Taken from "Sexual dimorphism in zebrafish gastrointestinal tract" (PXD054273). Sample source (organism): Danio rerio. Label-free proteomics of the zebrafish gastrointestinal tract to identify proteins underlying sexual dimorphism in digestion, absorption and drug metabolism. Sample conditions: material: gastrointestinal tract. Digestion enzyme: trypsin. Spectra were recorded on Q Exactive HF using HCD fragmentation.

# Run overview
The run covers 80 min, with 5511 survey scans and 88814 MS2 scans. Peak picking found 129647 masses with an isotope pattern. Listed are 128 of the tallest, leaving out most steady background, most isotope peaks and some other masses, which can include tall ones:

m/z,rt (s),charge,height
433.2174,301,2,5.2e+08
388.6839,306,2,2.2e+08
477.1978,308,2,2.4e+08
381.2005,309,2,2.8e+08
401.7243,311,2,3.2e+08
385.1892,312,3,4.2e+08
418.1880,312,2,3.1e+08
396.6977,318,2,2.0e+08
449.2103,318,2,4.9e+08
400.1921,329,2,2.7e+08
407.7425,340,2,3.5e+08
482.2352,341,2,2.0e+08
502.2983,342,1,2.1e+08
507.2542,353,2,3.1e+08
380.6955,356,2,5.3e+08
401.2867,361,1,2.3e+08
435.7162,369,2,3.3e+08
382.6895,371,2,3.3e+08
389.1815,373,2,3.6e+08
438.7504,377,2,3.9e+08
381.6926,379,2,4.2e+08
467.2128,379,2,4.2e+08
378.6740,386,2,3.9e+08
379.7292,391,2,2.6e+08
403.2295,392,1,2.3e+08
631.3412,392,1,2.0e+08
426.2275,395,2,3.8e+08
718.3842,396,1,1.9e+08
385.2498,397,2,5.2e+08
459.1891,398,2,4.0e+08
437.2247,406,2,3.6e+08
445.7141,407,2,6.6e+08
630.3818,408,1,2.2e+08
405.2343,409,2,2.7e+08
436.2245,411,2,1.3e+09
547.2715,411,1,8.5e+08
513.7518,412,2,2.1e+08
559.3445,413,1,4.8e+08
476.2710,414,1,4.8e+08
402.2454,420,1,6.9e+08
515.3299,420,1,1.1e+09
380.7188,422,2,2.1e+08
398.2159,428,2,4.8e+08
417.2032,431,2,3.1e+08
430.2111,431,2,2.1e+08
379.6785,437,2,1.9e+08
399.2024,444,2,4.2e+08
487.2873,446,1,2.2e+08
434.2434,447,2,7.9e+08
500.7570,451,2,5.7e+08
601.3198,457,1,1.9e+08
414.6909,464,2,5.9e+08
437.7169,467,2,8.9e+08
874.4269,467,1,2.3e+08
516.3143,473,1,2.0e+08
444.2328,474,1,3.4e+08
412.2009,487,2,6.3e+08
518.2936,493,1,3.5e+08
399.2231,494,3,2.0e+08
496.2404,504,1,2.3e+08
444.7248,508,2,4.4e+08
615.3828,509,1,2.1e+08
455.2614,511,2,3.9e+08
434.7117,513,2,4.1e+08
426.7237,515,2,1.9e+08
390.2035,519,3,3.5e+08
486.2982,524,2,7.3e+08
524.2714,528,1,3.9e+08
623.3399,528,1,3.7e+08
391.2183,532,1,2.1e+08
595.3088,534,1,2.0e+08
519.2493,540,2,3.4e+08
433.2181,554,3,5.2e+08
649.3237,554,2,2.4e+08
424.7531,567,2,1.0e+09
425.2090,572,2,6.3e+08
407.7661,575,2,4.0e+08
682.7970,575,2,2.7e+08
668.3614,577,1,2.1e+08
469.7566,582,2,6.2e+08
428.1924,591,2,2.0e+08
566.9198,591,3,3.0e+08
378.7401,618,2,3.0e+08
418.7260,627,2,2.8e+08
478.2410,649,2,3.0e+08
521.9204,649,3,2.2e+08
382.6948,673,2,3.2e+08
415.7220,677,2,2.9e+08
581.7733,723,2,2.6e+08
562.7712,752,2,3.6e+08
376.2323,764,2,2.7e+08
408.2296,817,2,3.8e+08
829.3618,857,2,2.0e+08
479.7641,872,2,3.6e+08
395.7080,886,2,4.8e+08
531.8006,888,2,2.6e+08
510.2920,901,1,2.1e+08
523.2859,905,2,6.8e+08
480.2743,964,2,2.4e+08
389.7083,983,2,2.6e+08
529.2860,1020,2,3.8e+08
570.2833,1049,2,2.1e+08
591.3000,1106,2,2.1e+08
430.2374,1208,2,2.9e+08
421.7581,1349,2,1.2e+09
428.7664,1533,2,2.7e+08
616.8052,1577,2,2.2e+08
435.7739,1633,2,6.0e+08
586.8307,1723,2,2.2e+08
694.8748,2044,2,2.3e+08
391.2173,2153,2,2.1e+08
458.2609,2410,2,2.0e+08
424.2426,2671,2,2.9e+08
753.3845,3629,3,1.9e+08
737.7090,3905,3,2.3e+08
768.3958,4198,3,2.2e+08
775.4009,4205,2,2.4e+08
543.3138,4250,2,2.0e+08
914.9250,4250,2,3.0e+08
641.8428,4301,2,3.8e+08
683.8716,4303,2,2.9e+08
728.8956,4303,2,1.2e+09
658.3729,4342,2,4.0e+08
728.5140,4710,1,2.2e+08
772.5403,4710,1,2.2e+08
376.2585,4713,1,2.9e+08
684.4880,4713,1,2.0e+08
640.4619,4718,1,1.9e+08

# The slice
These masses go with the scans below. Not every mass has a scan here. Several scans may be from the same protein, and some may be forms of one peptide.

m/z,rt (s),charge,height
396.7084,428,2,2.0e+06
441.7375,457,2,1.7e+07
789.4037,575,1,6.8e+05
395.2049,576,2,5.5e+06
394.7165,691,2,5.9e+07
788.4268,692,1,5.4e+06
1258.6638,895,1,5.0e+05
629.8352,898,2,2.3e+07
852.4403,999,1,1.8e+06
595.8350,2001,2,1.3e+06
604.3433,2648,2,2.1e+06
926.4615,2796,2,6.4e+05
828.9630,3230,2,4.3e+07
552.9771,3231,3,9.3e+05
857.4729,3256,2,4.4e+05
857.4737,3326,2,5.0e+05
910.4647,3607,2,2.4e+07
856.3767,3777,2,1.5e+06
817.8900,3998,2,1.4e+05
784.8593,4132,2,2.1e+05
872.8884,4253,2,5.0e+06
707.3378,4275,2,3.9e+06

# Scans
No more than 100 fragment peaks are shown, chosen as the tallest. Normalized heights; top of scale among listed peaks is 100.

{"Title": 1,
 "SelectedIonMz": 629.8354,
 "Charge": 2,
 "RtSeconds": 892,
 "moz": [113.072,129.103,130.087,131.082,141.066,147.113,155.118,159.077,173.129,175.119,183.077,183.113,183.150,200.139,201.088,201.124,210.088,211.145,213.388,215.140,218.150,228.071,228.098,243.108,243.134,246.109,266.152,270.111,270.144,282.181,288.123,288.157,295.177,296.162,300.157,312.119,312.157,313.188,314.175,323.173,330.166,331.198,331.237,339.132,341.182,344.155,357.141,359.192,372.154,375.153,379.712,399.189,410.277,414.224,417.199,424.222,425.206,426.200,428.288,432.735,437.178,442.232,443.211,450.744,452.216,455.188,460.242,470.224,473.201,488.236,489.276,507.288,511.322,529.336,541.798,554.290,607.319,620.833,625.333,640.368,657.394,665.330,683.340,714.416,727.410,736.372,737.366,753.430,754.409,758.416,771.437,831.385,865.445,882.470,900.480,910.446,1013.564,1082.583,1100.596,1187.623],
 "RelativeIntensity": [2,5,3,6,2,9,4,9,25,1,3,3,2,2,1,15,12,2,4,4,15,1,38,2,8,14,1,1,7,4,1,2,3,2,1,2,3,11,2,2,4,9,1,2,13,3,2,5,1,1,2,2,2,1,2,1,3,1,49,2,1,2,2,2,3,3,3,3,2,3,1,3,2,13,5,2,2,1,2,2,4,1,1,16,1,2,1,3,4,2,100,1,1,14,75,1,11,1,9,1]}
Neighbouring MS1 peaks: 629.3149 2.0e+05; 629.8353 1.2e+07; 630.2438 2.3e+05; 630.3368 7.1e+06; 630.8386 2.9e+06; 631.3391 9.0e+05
What each peak is: [(147.113, "y1 +K"), (218.150, "y2 +A"), (331.237, "y3 +I"), (428.288, "y4 +P"), (529.336, "y5 +T"), (657.394, "y6 +Q"), (714.416, "y7 +G"), (771.437, "y8 +G"), (900.480, "y9 +E"), (450.744, "y9^2+"), (1013.564, "y10 +L"), (507.288, "y10^2+"), (1100.596, "y11 +S"), (1187.623, "y12 +S"), (159.077, "b2 +AS"), (246.109, "b3 +S"), (359.192, "b4 +L"), (488.236, "b5 +E"), (831.385, "b9"), (129.103, "y1-H2O"), (130.087, "y1-NH3"), (200.139, "y2-H2O"), (201.124, "y2-NH3"), (410.277, "y4-H2O"), (511.322, "y5-H2O"), (640.368, "y6-NH3"), (753.430, "y8-H2O"), (754.409, "y8-NH3"), (882.470, "y9-H2O"), (442.232, "y9-NH3^2+"), (1082.583, "y11-H2O"), (541.798, "y11-H2O^2+"), (141.066, "b2-H2O"), (228.098, "b3-H2O"), (341.182, "b4-H2O"), (470.224, "b5-H2O"), (131.082, "a2"), (331.198, "a4"), (460.242, "a5"), (620.833, "precursor-H2O^2+"), (183.150, "internal PI-CO"), (211.145, "internal PI"), (215.140, "internal LE-CO"), (243.108, "internal GGQ"), (243.134, "internal LE"), (270.144, "internal SSL-H2O"), (282.181, "internal PIA"), (288.157, "internal SSL"), (300.157, "internal LEG"), (312.157, "internal SLE-H2O"), (330.166, "internal SLE"), (344.155, "internal GGQT"), (372.154, "internal EGGQ"), (417.199, "internal SSLE")]
Suggested sequence: ASSLEGGQTPIAK
Confidence: 0.99

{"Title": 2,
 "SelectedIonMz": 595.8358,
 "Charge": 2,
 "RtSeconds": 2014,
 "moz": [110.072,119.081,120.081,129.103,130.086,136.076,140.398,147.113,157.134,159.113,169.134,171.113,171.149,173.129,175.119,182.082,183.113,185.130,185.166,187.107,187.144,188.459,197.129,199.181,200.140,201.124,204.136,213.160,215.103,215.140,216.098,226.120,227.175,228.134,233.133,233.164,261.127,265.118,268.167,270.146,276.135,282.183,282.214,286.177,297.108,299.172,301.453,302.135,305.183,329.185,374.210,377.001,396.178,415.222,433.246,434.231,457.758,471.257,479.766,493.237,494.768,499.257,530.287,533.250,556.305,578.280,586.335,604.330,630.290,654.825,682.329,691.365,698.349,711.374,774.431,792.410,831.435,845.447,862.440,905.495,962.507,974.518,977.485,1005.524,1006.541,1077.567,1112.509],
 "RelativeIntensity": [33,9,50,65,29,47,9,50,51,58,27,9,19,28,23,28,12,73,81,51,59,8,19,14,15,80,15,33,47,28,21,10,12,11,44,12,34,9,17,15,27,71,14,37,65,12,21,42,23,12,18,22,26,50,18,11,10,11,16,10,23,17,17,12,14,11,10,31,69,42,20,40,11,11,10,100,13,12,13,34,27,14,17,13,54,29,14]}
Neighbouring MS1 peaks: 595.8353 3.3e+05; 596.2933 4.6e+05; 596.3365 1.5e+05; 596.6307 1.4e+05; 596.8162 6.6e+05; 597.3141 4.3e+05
What each peak is: [(147.113, "y1 +K"), (204.136, "y2 +G"), (305.183, "y3 +T"), (434.231, "y4 +E"), (604.330, "y6 +GL"), (691.365, "y7 +S"), (792.410, "y8 +T"), (905.495, "y9 +L"), (1006.541, "y10 +T"), (185.130, "b2 +IA"), (286.177, "b3 +T"), (129.103, "y1-H2O"), (130.086, "y1-NH3"), (187.107, "y2-NH3"), (530.287, "y5-NH3"), (494.768, "y10-H2O^2+"), (268.167, "b3-H2O"), (157.134, "a2")]
Suggested sequence: IATLTSGLETGK
Confidence: 0.99

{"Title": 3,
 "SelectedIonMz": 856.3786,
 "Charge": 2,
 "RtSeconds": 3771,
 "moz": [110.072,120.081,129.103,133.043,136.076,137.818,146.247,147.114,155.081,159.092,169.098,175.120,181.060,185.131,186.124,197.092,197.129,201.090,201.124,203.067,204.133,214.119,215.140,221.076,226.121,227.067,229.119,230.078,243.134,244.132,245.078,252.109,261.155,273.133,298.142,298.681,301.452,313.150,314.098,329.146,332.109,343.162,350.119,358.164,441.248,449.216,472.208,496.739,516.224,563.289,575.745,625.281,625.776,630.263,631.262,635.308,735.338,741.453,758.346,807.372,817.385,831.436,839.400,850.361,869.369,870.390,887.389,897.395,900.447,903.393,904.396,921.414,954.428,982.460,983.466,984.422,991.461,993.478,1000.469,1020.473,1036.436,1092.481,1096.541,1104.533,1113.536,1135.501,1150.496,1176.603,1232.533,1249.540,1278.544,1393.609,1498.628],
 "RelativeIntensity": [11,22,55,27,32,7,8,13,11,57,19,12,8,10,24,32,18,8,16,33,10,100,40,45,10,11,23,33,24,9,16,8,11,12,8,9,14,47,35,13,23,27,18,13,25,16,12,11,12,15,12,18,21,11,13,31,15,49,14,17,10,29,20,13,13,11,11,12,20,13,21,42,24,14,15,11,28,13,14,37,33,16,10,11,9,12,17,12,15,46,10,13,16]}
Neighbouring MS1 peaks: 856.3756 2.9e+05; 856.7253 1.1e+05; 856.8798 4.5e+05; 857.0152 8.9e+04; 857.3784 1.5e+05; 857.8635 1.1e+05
What each peak is: [(221.076, "y2 +DS"), (350.119, "y3 +E"), (1498.628, "y12"), (214.119, "b2 +VN"), (630.263, "b5 +WDD"), (758.346, "b6 +K"), (921.414, "b7 +Y"), (1020.473, "b8 +V"), (1249.540, "b10 +ND"), (625.281, "b10^2+"), (203.067, "y2-H2O"), (332.109, "y3-H2O"), (197.092, "b2-NH3"), (903.393, "b7-H2O"), (904.396, "b7-NH3"), (1232.533, "b10-NH3"), (186.124, "a2"), (329.146, "internal VND"), (343.162, "internal NDL"), (136.076, "immonium Y"), (159.092, "immonium W")]
Suggested sequence: VNWDDKYVNDLEDS
Confidence: 0.98

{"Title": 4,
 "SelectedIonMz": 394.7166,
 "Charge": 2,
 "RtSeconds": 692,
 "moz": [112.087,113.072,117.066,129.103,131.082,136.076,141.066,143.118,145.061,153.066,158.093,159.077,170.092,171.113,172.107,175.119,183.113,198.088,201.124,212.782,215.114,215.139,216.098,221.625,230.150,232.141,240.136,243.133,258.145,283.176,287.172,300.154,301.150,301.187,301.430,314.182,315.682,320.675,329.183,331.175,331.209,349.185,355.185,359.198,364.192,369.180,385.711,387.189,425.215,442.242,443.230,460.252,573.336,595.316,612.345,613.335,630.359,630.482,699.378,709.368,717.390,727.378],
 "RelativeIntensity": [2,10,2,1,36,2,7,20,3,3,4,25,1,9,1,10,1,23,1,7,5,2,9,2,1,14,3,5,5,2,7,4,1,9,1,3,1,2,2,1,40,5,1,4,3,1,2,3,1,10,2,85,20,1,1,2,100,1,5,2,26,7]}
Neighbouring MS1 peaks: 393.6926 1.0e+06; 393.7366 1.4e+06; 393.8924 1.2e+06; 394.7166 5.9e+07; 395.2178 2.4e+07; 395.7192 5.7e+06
What each peak is: [(175.119, "y1 +R"), (232.141, "y2 +G"), (331.209, "y3 +V"), (460.252, "y4 +E"), (573.336, "y5 +L"), (287.172, "y5^2+"), (630.359, "y6 +G"), (315.682, "y6^2+"), (717.390, "y7 +S"), (359.198, "y7^2+"), (159.077, "b2 +AS"), (216.098, "b3 +G"), (329.183, "b4 +L"), (158.093, "y1-NH3"), (215.114, "y2-NH3"), (314.182, "y3-NH3"), (442.242, "y4-H2O"), (443.230, "y4-NH3"), (221.625, "y4-H2O^2+"), (612.345, "y6-H2O"), (613.335, "y6-NH3"), (699.378, "y7-H2O"), (141.066, "b2-H2O"), (198.088, "b3-H2O"), (131.082, "a2"), (301.187, "a4"), (385.711, "precursor-H2O^2+"), (117.066, "internal SG-CO"), (143.118, "internal GL-CO"), (145.061, "internal SG"), (171.113, "internal GL"), (215.139, "internal LE-CO"), (240.136, "internal SGL-H2O"), (243.133, "internal LE"), (258.145, "internal SGL"), (300.154, "internal GLE"), (387.189, "internal SGLE"), (112.087, "immonium R-NH3")]
Suggested sequence: ASGLEVGR
Confidence: 0.99

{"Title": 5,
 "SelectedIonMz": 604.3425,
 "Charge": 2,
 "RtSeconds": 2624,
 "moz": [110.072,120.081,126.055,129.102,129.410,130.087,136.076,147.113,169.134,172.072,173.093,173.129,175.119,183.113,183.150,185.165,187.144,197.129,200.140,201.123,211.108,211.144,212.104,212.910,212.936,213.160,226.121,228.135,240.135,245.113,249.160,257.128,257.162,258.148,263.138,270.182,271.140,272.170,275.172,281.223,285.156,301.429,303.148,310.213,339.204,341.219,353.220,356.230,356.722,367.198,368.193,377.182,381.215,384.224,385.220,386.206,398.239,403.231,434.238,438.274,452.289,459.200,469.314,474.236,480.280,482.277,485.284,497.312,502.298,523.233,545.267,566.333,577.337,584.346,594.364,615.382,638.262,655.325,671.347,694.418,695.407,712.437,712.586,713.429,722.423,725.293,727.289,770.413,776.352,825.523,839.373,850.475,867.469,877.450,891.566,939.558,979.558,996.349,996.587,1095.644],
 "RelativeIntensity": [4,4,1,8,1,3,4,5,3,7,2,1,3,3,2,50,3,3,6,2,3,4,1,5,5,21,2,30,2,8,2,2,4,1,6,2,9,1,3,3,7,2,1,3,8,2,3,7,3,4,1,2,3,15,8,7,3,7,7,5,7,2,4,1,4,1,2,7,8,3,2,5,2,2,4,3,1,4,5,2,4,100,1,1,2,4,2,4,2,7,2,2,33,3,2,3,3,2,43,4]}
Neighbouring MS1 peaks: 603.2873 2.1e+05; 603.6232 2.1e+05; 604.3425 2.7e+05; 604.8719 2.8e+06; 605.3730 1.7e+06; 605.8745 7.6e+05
What each peak is: [(175.119, "y1 +R"), (272.170, "y2 +P"), (485.284, "y4 +VN"), (671.347, "y6 +GE"), (770.413, "y7 +V"), (867.469, "y8 +P"), (434.238, "y8^2+"), (228.135, "b2 +LN"), (341.219, "b3 +I"), (438.274, "b4 +P"), (594.364, "b6 +VG"), (211.108, "b2-NH3"), (577.337, "b6-NH3"), (200.140, "a2")]
Suggested sequence: LNIPVGEVNPR
Confidence: 0.99
Looks chimeric with: LVGNIPLVQQK, charge 2, m/z 604.87; its peaks: y1 147.113, b2 213.160, b3 270.182, y2 275.172, b4 384.224, y3 403.231, b5 497.312, y4 502.298, y5 615.382, y6 712.437, y7 825.523, y8 939.558, y9 996.587

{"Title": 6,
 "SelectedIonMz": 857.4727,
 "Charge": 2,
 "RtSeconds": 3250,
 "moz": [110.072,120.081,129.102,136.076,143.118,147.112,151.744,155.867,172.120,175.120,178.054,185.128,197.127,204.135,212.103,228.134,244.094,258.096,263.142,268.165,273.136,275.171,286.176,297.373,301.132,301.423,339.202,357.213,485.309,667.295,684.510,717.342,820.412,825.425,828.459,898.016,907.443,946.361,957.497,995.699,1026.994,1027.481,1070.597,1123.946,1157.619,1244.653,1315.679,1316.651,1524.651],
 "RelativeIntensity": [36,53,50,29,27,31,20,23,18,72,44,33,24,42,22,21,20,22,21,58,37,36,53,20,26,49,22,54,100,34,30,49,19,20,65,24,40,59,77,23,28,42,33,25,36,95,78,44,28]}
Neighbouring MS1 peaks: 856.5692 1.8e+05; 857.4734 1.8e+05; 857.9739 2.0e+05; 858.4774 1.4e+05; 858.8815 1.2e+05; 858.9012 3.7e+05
What each peak is: no assignments
Suggested sequence: no reliable match

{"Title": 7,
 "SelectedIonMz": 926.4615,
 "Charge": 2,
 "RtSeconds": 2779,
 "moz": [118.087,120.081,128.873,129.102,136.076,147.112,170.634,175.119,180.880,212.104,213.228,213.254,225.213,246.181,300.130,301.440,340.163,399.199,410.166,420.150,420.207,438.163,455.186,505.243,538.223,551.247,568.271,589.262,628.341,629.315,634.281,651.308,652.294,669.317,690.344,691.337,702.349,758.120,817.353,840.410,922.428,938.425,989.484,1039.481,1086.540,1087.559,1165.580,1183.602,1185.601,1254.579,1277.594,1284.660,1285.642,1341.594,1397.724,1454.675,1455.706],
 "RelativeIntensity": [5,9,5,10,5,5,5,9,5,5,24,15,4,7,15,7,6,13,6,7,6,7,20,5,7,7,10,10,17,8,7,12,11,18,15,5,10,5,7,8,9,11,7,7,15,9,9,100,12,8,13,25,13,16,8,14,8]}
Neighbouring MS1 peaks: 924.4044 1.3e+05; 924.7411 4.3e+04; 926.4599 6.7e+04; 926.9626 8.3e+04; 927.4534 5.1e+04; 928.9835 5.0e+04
What each peak is: [(147.112, "y1 +K"), (246.181, "y2 +V"), (690.344, "y5 +PEW(+31.99)"), (989.484, "y8 +PTT"), (1086.540, "y9 +P"), (1183.602, "y10 +P"), (1397.724, "y12 +LT"), (455.186, "b5"), (568.271, "b6 +L"), (669.317, "b7 +T"), (129.102, "y1-H2O"), (1165.580, "y10-H2O"), (438.163, "b5-NH3"), (551.247, "b6-NH3"), (651.308, "b7-H2O"), (652.294, "b7-NH3"), (212.104, "internal PN")]
Suggested sequence: DGPNALTPPPTTPEW(+31.99)VK
Confidence: 0.85

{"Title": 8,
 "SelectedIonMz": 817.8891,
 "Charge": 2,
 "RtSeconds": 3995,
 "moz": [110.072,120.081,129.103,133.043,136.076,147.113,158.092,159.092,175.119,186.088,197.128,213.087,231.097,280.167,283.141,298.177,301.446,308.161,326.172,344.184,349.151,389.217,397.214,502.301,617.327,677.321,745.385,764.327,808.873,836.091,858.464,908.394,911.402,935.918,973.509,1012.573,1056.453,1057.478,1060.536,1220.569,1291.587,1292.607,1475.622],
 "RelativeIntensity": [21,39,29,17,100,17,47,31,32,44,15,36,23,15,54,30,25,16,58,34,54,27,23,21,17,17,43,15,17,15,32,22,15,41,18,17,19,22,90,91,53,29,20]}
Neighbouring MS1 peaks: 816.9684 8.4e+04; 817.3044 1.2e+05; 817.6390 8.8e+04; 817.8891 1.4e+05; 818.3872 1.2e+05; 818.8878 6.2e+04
What each peak is: [(175.119, "y1 +R"), (389.217, "y3 +VD"), (502.301, "y4 +I"), (617.327, "y5 +D"), (745.385, "y6 +Q"), (858.464, "y7 +I"), (973.509, "y8 +D"), (1060.536, "y9 +S"), (1220.569, "y10 +C(+57.02)"), (1291.587, "y11 +A"), (231.097, "b2 +ET"), (344.184, "b3 +L"), (158.092, "y1-NH3"), (213.087, "b2-H2O"), (326.172, "b3-H2O"), (397.214, "b4-H2O"), (808.873, "precursor-H2O^2+"), (133.043, "immonium C(cam)")]
Suggested sequence: ETLAC(+57.02)SDIQDIVDR
Confidence: 0.99

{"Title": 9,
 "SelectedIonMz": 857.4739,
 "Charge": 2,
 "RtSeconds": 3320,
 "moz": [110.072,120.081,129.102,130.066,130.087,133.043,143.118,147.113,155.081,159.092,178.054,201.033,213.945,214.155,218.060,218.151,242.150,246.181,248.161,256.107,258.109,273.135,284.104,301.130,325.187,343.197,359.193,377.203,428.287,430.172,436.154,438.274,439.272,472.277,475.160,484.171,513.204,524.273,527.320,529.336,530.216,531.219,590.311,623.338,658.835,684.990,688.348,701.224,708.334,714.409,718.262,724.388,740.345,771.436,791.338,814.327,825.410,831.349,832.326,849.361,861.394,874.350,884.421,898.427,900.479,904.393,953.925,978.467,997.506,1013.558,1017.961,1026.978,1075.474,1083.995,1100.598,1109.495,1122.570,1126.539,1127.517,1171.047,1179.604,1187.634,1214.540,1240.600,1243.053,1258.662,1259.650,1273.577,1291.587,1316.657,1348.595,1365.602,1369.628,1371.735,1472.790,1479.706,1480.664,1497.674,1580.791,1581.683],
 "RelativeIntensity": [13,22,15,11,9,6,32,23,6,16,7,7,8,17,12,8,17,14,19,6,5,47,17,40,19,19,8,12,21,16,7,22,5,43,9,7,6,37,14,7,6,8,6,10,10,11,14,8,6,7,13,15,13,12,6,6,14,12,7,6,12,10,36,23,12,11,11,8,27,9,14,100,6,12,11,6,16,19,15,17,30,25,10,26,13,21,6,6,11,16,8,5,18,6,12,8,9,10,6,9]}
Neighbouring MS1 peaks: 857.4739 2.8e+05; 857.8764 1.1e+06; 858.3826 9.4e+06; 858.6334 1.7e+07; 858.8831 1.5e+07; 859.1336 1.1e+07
Relative to scan 1, this peptide measures about 455.28 Da heavier. Shared peaks include scan 1's y4, y5, y7, y8, y9, y10, y11 and y12.
What each peak is: [(147.113, "y1 +K"), (218.151, "y2 +A"), (428.287, "y4 +PI"), (529.336, "y5 +T"), (714.409, "y7 +GQ"), (771.436, "y8 +G"), (900.479, "y9 +E"), (1013.558, "y10 +L"), (1100.598, "y11 +S"), (1187.634, "y12 +S"), (1258.662, "y13 +A"), (1371.735, "y14 +L"), (1472.790, "y15 +T"), (242.150, "b2 +(+57.02)-IA"), (343.197, "b3 +T"), (527.320, "b5 +LA"), (129.102, "y1-H2O"), (130.087, "y1-NH3"), (325.187, "b3-H2O"), (438.274, "b4-H2O"), (143.118, "a1"), (214.155, "a2"), (359.193, "internal LASS")]
Suggested sequence: (+57.02)-IATLASSLEGGQTPIAK
Confidence: 0.70

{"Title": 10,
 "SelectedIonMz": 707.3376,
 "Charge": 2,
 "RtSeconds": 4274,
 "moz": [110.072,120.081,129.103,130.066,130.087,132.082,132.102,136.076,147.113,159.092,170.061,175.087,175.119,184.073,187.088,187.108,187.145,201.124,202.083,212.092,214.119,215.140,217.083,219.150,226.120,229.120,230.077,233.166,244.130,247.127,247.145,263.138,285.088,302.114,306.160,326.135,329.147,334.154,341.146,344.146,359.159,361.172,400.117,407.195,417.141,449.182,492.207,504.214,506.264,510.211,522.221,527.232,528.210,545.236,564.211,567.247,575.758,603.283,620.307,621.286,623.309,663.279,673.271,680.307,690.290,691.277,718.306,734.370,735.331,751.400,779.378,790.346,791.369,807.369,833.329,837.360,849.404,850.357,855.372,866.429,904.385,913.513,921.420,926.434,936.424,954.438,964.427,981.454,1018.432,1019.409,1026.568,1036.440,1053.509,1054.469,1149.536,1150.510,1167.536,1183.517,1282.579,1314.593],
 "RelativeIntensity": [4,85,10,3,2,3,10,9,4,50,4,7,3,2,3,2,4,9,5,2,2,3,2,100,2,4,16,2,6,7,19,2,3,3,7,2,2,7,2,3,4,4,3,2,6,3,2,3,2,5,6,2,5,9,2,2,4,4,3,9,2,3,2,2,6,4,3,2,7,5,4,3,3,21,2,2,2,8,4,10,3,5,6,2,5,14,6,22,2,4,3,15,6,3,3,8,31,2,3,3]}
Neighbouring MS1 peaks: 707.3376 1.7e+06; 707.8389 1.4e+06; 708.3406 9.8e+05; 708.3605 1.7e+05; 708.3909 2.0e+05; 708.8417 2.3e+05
What each peak is: [(132.102, "y1 +L"), (247.127, "y2 +D"), (361.172, "y3 +N"), (623.309, "y5 +YV"), (751.400, "y6 +K"), (866.429, "y7 +D"), (981.454, "y8 +D"), (1314.593, "y10 +FW"), (247.145, "b2 +VF"), (663.279, "b5 +WDD"), (791.369, "b6 +K"), (954.438, "b7 +Y"), (1053.509, "b8 +V"), (1282.579, "b10 +ND"), (229.120, "y2-H2O"), (344.146, "y3-NH3"), (734.370, "y6-NH3"), (849.404, "y7-NH3"), (964.427, "y8-NH3"), (936.424, "b7-H2O"), (1149.536, "b9-H2O"), (575.758, "b9-NH3^2+"), (219.150, "a2"), (202.083, "internal ND-CO"), (214.119, "internal VN"), (230.077, "internal ND"), (244.130, "internal DK"), (263.138, "internal YV"), (302.114, "internal WD"), (306.160, "internal FW-CO"), (329.147, "internal VND"), (334.154, "internal FW"), (359.159, "internal DDK"), (407.195, "internal DKY"), (417.141, "internal WDD"), (449.182, "internal FWD"), (492.207, "internal YVND"), (506.264, "internal DKYV"), (522.221, "internal DDKY"), (545.236, "internal WDDK"), (564.211, "internal FWDD"), (120.081, "immonium F"), (136.076, "immonium Y"), (159.092, "immonium W")]
Suggested sequence: VFWDDKYVNDL
Confidence: 0.99

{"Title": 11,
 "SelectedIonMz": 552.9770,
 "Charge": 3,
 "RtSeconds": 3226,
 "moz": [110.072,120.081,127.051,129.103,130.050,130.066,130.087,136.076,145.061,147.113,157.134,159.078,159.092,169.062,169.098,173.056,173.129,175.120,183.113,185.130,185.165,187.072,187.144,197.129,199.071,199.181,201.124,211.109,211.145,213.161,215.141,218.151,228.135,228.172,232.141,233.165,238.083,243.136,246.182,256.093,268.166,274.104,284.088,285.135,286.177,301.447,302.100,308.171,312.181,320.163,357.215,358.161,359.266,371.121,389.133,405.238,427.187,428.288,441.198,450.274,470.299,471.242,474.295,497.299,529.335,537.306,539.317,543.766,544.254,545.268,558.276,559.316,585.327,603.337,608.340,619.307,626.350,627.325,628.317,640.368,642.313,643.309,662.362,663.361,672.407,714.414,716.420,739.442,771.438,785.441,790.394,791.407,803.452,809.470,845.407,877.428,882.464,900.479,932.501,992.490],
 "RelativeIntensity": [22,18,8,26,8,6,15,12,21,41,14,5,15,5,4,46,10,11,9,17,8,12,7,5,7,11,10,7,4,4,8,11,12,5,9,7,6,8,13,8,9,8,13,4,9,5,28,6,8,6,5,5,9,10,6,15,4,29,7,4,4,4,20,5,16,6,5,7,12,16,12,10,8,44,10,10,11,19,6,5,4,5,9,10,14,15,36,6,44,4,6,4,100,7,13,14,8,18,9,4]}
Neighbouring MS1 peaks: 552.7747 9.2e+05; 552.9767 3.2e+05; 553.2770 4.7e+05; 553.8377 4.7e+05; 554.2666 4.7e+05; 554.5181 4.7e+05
Compared with scan 1, this peptide measures about 398.25 Da heavier. Shared peaks include scan 1's y1, y2, y4, y5, y7, y8 and y9.
What each peak is: [(147.113, "y1 +K"), (218.151, "y2 +A"), (428.288, "y4 +PI"), (529.335, "y5 +T"), (714.414, "y7 +GQ"), (771.438, "y8 +G"), (900.479, "y9 +E"), (185.130, "b2 +IA"), (286.177, "b3 +T"), (470.299, "b5 +LA"), (129.103, "y1-H2O"), (130.087, "y1-NH3"), (201.124, "y2-NH3"), (640.368, "y6-NH3"), (882.464, "y9-H2O"), (268.166, "b3-H2O"), (539.317, "b6-H2O"), (626.350, "b7-H2O"), (739.442, "b8-H2O"), (157.134, "a2"), (357.215, "internal ATLA")]
Suggested sequence: IATLASSLEGGQTPIAK
Confidence: 0.99
Looks chimeric with: DGESLEDLVK, charge 2, m/z 552.77; its peaks: b2 173.056, y2 246.182, b3 302.100, y3 359.266, b4 389.133, y4 474.295, y5 603.337, y6 716.420, y7 803.452, y8 932.501

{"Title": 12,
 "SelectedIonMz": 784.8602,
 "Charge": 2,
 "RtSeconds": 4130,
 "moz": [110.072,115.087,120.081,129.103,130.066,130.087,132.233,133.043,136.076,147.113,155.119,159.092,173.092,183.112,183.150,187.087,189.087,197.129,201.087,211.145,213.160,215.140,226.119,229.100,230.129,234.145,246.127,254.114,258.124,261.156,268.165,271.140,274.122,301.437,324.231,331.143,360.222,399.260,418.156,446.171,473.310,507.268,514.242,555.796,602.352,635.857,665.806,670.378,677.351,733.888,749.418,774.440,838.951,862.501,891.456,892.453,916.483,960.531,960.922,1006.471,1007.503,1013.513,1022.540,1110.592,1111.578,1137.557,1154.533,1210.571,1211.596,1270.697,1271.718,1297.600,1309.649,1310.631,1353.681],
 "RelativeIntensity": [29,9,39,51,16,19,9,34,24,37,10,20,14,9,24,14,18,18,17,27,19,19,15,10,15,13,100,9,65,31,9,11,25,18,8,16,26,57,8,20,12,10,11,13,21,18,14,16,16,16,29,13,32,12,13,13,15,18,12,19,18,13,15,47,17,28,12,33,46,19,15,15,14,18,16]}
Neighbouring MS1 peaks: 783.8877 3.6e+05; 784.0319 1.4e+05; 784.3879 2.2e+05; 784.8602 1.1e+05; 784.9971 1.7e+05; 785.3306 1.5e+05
What each peak is: [(147.113, "y1 +K"), (261.156, "y2 +N"), (360.222, "y3 +V"), (473.310, "y4 +I"), (602.352, "y5 +E"), (749.418, "y6 +F"), (862.501, "y7 +L"), (1022.540, "y8 +C(+57.02)"), (1137.557, "y9 +D"), (1297.600, "y10 +C(+57.02)"), (201.087, "b2 +EA"), (129.103, "y1-H2O"), (130.087, "y1-NH3"), (254.114, "b3-H2O"), (173.092, "a2"), (120.081, "immonium F"), (133.043, "immonium C(cam)")]
Suggested sequence: EAAC(+57.02)DC(+57.02)LFEIVNK
Confidence: 0.99

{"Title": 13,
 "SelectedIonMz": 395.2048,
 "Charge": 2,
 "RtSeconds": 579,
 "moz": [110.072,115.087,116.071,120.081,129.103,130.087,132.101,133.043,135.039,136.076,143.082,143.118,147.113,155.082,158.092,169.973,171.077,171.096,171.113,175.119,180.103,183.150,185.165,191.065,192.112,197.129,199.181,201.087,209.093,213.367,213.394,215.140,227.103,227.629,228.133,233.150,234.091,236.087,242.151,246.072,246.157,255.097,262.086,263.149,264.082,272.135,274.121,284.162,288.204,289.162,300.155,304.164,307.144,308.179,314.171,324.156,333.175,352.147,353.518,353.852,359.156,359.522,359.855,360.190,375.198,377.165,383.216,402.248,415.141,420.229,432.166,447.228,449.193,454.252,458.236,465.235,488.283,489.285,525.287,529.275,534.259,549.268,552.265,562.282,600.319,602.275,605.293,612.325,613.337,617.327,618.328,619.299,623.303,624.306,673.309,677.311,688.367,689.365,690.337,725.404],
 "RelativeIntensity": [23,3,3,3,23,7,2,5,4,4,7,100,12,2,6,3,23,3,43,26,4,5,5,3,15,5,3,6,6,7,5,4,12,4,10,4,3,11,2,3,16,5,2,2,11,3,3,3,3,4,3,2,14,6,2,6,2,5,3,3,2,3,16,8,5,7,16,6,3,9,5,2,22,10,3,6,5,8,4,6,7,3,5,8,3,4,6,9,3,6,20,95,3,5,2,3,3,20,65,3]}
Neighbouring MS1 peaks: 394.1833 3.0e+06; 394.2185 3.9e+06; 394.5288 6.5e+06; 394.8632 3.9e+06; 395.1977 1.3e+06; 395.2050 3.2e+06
What each peak is: [(175.119, "y1 +R"), (289.162, "y2 +N"), (449.193, "y3 +C(+57.02)"), (562.282, "y4 +L"), (619.299, "y5 +G"), (690.337, "y6 +A"), (171.113, "b2 +VA"), (228.133, "b3 +G"), (158.092, "y1-NH3"), (272.135, "y2-NH3"), (432.166, "y3-NH3"), (602.275, "y5-NH3"), (673.309, "y6-NH3"), (143.118, "a2"), (242.151, "internal AGL"), (274.121, "internal LC(+57.02)"), (133.043, "immonium C(cam)")]
Suggested sequence: VAGLC(+57.02)NR
Confidence: 0.99

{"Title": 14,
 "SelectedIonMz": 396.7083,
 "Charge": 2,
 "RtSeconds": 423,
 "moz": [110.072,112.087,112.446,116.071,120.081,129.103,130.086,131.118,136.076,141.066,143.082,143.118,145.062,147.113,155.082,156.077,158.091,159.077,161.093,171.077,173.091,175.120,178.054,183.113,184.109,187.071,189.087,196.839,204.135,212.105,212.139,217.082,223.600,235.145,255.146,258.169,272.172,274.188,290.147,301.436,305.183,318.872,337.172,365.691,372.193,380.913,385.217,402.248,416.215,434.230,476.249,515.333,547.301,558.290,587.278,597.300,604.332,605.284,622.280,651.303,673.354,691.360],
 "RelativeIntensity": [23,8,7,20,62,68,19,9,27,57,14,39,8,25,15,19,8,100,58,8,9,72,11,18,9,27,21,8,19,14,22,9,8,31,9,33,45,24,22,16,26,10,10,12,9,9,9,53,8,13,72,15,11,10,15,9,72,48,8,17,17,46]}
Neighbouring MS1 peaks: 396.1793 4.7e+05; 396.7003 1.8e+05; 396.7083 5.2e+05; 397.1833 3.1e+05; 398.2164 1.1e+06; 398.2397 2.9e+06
Compared with scan 2, this peptide measures about 398.25 Da lighter. Recurring here: that scan's y1, y2, y3, y4, y6 and y7.
What each peak is: [(147.113, "y1 +K"), (204.135, "y2 +G"), (305.183, "y3 +T"), (434.230, "y4 +E"), (547.301, "y5 +L"), (604.332, "y6 +G"), (691.360, "y7 +S"), (189.087, "b2 +TS"), (129.103, "y1-H2O"), (130.086, "y1-NH3"), (416.215, "y4-H2O"), (673.354, "y7-H2O"), (171.077, "b2-H2O"), (161.093, "a2")]
Suggested sequence: TSGLETGK
Confidence: 0.99

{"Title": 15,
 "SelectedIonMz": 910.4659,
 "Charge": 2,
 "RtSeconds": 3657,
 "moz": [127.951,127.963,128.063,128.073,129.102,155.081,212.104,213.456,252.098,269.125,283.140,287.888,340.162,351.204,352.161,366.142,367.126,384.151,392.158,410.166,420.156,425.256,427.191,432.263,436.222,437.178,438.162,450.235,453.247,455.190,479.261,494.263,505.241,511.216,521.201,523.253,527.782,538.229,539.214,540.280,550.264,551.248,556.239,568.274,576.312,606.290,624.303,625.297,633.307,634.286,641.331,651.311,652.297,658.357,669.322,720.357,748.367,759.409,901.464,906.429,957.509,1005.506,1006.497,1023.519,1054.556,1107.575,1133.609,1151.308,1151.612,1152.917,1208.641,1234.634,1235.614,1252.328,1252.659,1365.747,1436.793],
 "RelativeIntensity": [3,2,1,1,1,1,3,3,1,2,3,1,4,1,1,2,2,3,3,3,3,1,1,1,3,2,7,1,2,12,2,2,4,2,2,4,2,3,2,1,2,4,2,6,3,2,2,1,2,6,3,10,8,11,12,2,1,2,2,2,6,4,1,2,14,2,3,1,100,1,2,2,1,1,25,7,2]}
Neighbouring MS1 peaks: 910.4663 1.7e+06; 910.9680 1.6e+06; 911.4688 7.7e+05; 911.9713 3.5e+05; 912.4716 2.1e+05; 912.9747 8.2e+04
Compared with scan 7, the neutral mass is about 31.99 Da lighter. Shared peaks include scan 7's b5, b6 and b7. Moved by the same mass: that scan's y5 to 658.357, y8 to 957.509, y9 to 1054.556, y10 to 1151.612, y12 to 1365.747.
What each peak is: [(432.263, "y3 +WVK"), (658.357, "y5 +PE"), (759.409, "y6 +T"), (957.509, "y8 +PT"), (479.261, "y8^2+"), (1054.556, "y9 +P"), (527.782, "y9^2+"), (1151.612, "y10 +P"), (576.312, "y10^2+"), (1252.659, "y11 +T"), (1365.747, "y12 +L"), (1436.793, "y13 +A"), (384.151, "b4"), (455.190, "b5 +A"), (568.274, "b6 +L"), (669.322, "b7 +T"), (129.102, "y1-H2O"), (641.331, "y5-NH3"), (1133.609, "y10-H2O"), (252.098, "b3-H2O"), (366.142, "b4-H2O"), (367.126, "b4-NH3"), (437.178, "b5-H2O"), (438.162, "b5-NH3"), (550.264, "b6-H2O"), (551.248, "b6-NH3"), (651.311, "b7-H2O"), (652.297, "b7-NH3"), (748.367, "b8-H2O"), (540.280, "a6"), (901.464, "precursor-H2O^2+"), (155.081, "internal GP"), (212.104, "internal PN"), (269.125, "internal GPN"), (283.140, "internal PNA"), (340.162, "internal GPNA"), (494.263, "internal PPPTT")]
Suggested sequence: DGPNALTPPPTTPEWVK
Confidence: 0.99

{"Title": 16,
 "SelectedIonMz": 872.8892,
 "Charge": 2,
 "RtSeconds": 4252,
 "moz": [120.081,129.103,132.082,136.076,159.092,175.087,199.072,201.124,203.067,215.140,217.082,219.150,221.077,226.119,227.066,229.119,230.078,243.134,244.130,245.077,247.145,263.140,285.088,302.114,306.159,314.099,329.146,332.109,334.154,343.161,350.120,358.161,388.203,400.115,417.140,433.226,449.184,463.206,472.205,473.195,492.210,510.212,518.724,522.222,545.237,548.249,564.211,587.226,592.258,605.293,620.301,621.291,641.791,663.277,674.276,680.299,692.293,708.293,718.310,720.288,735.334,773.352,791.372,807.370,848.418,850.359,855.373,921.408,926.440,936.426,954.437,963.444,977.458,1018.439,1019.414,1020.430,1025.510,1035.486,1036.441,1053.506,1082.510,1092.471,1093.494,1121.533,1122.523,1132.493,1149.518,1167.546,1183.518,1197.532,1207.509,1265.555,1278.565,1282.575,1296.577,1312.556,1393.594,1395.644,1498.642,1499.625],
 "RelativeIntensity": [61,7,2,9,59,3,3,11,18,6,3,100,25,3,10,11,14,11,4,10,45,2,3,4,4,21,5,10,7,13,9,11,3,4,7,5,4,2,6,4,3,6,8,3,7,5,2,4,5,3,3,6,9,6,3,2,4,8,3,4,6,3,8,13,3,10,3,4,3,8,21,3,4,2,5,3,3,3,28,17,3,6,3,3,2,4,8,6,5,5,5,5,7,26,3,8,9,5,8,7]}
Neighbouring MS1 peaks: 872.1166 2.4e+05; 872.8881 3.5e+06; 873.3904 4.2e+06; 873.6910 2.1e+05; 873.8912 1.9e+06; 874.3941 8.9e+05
Against scan 10, the neutral mass is about 331.10 Da heavier. Recurring here: that scan's b2, b5, b6, b7, b8 and b10. Shifted by that mass: that scan's y1 to 463.206 (y4 here), y6 to 1082.510 (y9 here), y7 to 1197.532 (y10 here), y8 to 1312.556 (y11 here).
What each peak is: [(221.077, "y2 +DS"), (350.120, "y3 +E"), (463.206, "y4 +L"), (1082.510, "y9"), (1197.532, "y10 +D"), (1312.556, "y11 +D"), (1498.642, "y12 +W"), (247.145, "b2 +VF"), (433.226, "b3 +W"), (548.249, "b4 +D"), (663.277, "b5 +D"), (791.372, "b6 +K"), (954.437, "b7 +Y"), (1053.506, "b8 +V"), (1167.546, "b9 +N"), (1282.575, "b10 +D"), (641.791, "b10^2+"), (1395.644, "b11 +L"), (203.067, "y2-H2O"), (332.109, "y3-H2O"), (936.426, "b7-H2O"), (1035.486, "b8-H2O"), (1265.555, "b10-NH3"), (219.150, "a2"), (926.440, "a7"), (1025.510, "a8"), (201.124, "internal DL-CO"), (215.140, "internal LE-CO"), (217.082, "internal ED-CO"), (227.066, "internal ED-H2O"), (229.119, "internal DL"), (230.078, "internal ND"), (243.134, "internal LE"), (244.130, "internal DK"), (245.077, "internal ED"), (263.140, "internal YV"), (302.114, "internal WD"), (306.159, "internal FW-CO"), (329.146, "internal VND"), (334.154, "internal FW"), (343.161, "internal NDL"), (358.161, "internal DLE"), (417.140, "internal WDD"), (449.184, "internal FWD"), (472.205, "internal NDLE"), (492.210, "internal YVND"), (522.222, "internal DDKY"), (545.237, "internal WDDK"), (564.211, "internal FWDD"), (120.081, "immonium F"), (136.076, "immonium Y"), (159.092, "immonium W")]
Suggested sequence: VFWDDKYVNDLEDS
Confidence: 0.99

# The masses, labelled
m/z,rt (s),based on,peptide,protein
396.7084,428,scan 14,TSGLETGK,a variant or close relative of atp1a1a.1
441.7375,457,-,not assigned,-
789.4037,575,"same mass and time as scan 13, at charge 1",VAGLC(+57.02)NR,atp1a1a.1
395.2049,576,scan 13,VAGLC(+57.02)NR,atp1a1a.1
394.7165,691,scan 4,ASGLEVGR,atp1a1a.1
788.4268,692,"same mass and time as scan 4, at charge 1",ASGLEVGR,atp1a1a.1
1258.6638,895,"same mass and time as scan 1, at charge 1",ASSLEGGQTPIAK,a variant or close relative of atp1a1a.1
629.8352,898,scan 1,ASSLEGGQTPIAK,a variant or close relative of atp1a1a.1
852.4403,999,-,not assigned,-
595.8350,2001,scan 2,IATLTSGLETGK,a variant or close relative of atp1a1a.1
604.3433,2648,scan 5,LNIPVGEVNPR,a variant or close relative of atp1a1a.1
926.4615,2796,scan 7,DGPNALTPPPTTPEW(+31.99)VK,atp1a1a.1
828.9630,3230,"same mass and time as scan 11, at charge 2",IATLASSLEGGQTPIAK,a variant or close relative of atp1a1a.1
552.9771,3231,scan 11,IATLASSLEGGQTPIAK,a variant or close relative of atp1a1a.1
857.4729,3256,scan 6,not assigned,-
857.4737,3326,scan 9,(+57.02)-IATLASSLEGGQTPIAK (uncertain),"a variant or close relative of atp1a1a.1, if the peptide is right"
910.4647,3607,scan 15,DGPNALTPPPTTPEWVK,atp1a1a.1
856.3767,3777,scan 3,VNWDDKYVNDLEDS,a variant or close relative of atp1a1a.1
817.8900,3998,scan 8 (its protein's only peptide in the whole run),ETLAC(+57.02)SDIQDIVDR,vps52 (rests on one peptide)
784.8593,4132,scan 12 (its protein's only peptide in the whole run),EAAC(+57.02)DC(+57.02)LFEIVNK,xpot (rests on one peptide)
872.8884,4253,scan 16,VFWDDKYVNDLEDS,atp1a1a.1
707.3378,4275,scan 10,VFWDDKYVNDL,atp1a1a.1

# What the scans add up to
- Scans 1, 2, 3, 4, 5, 7, 10, 11, 13, 14, 15 and 16: 11 peptides of Sodium/potassium-transporting ATPase subunit alpha (atp1a1a.1, Q9DGL6) or of its close relatives. Scan 9 may belong here too.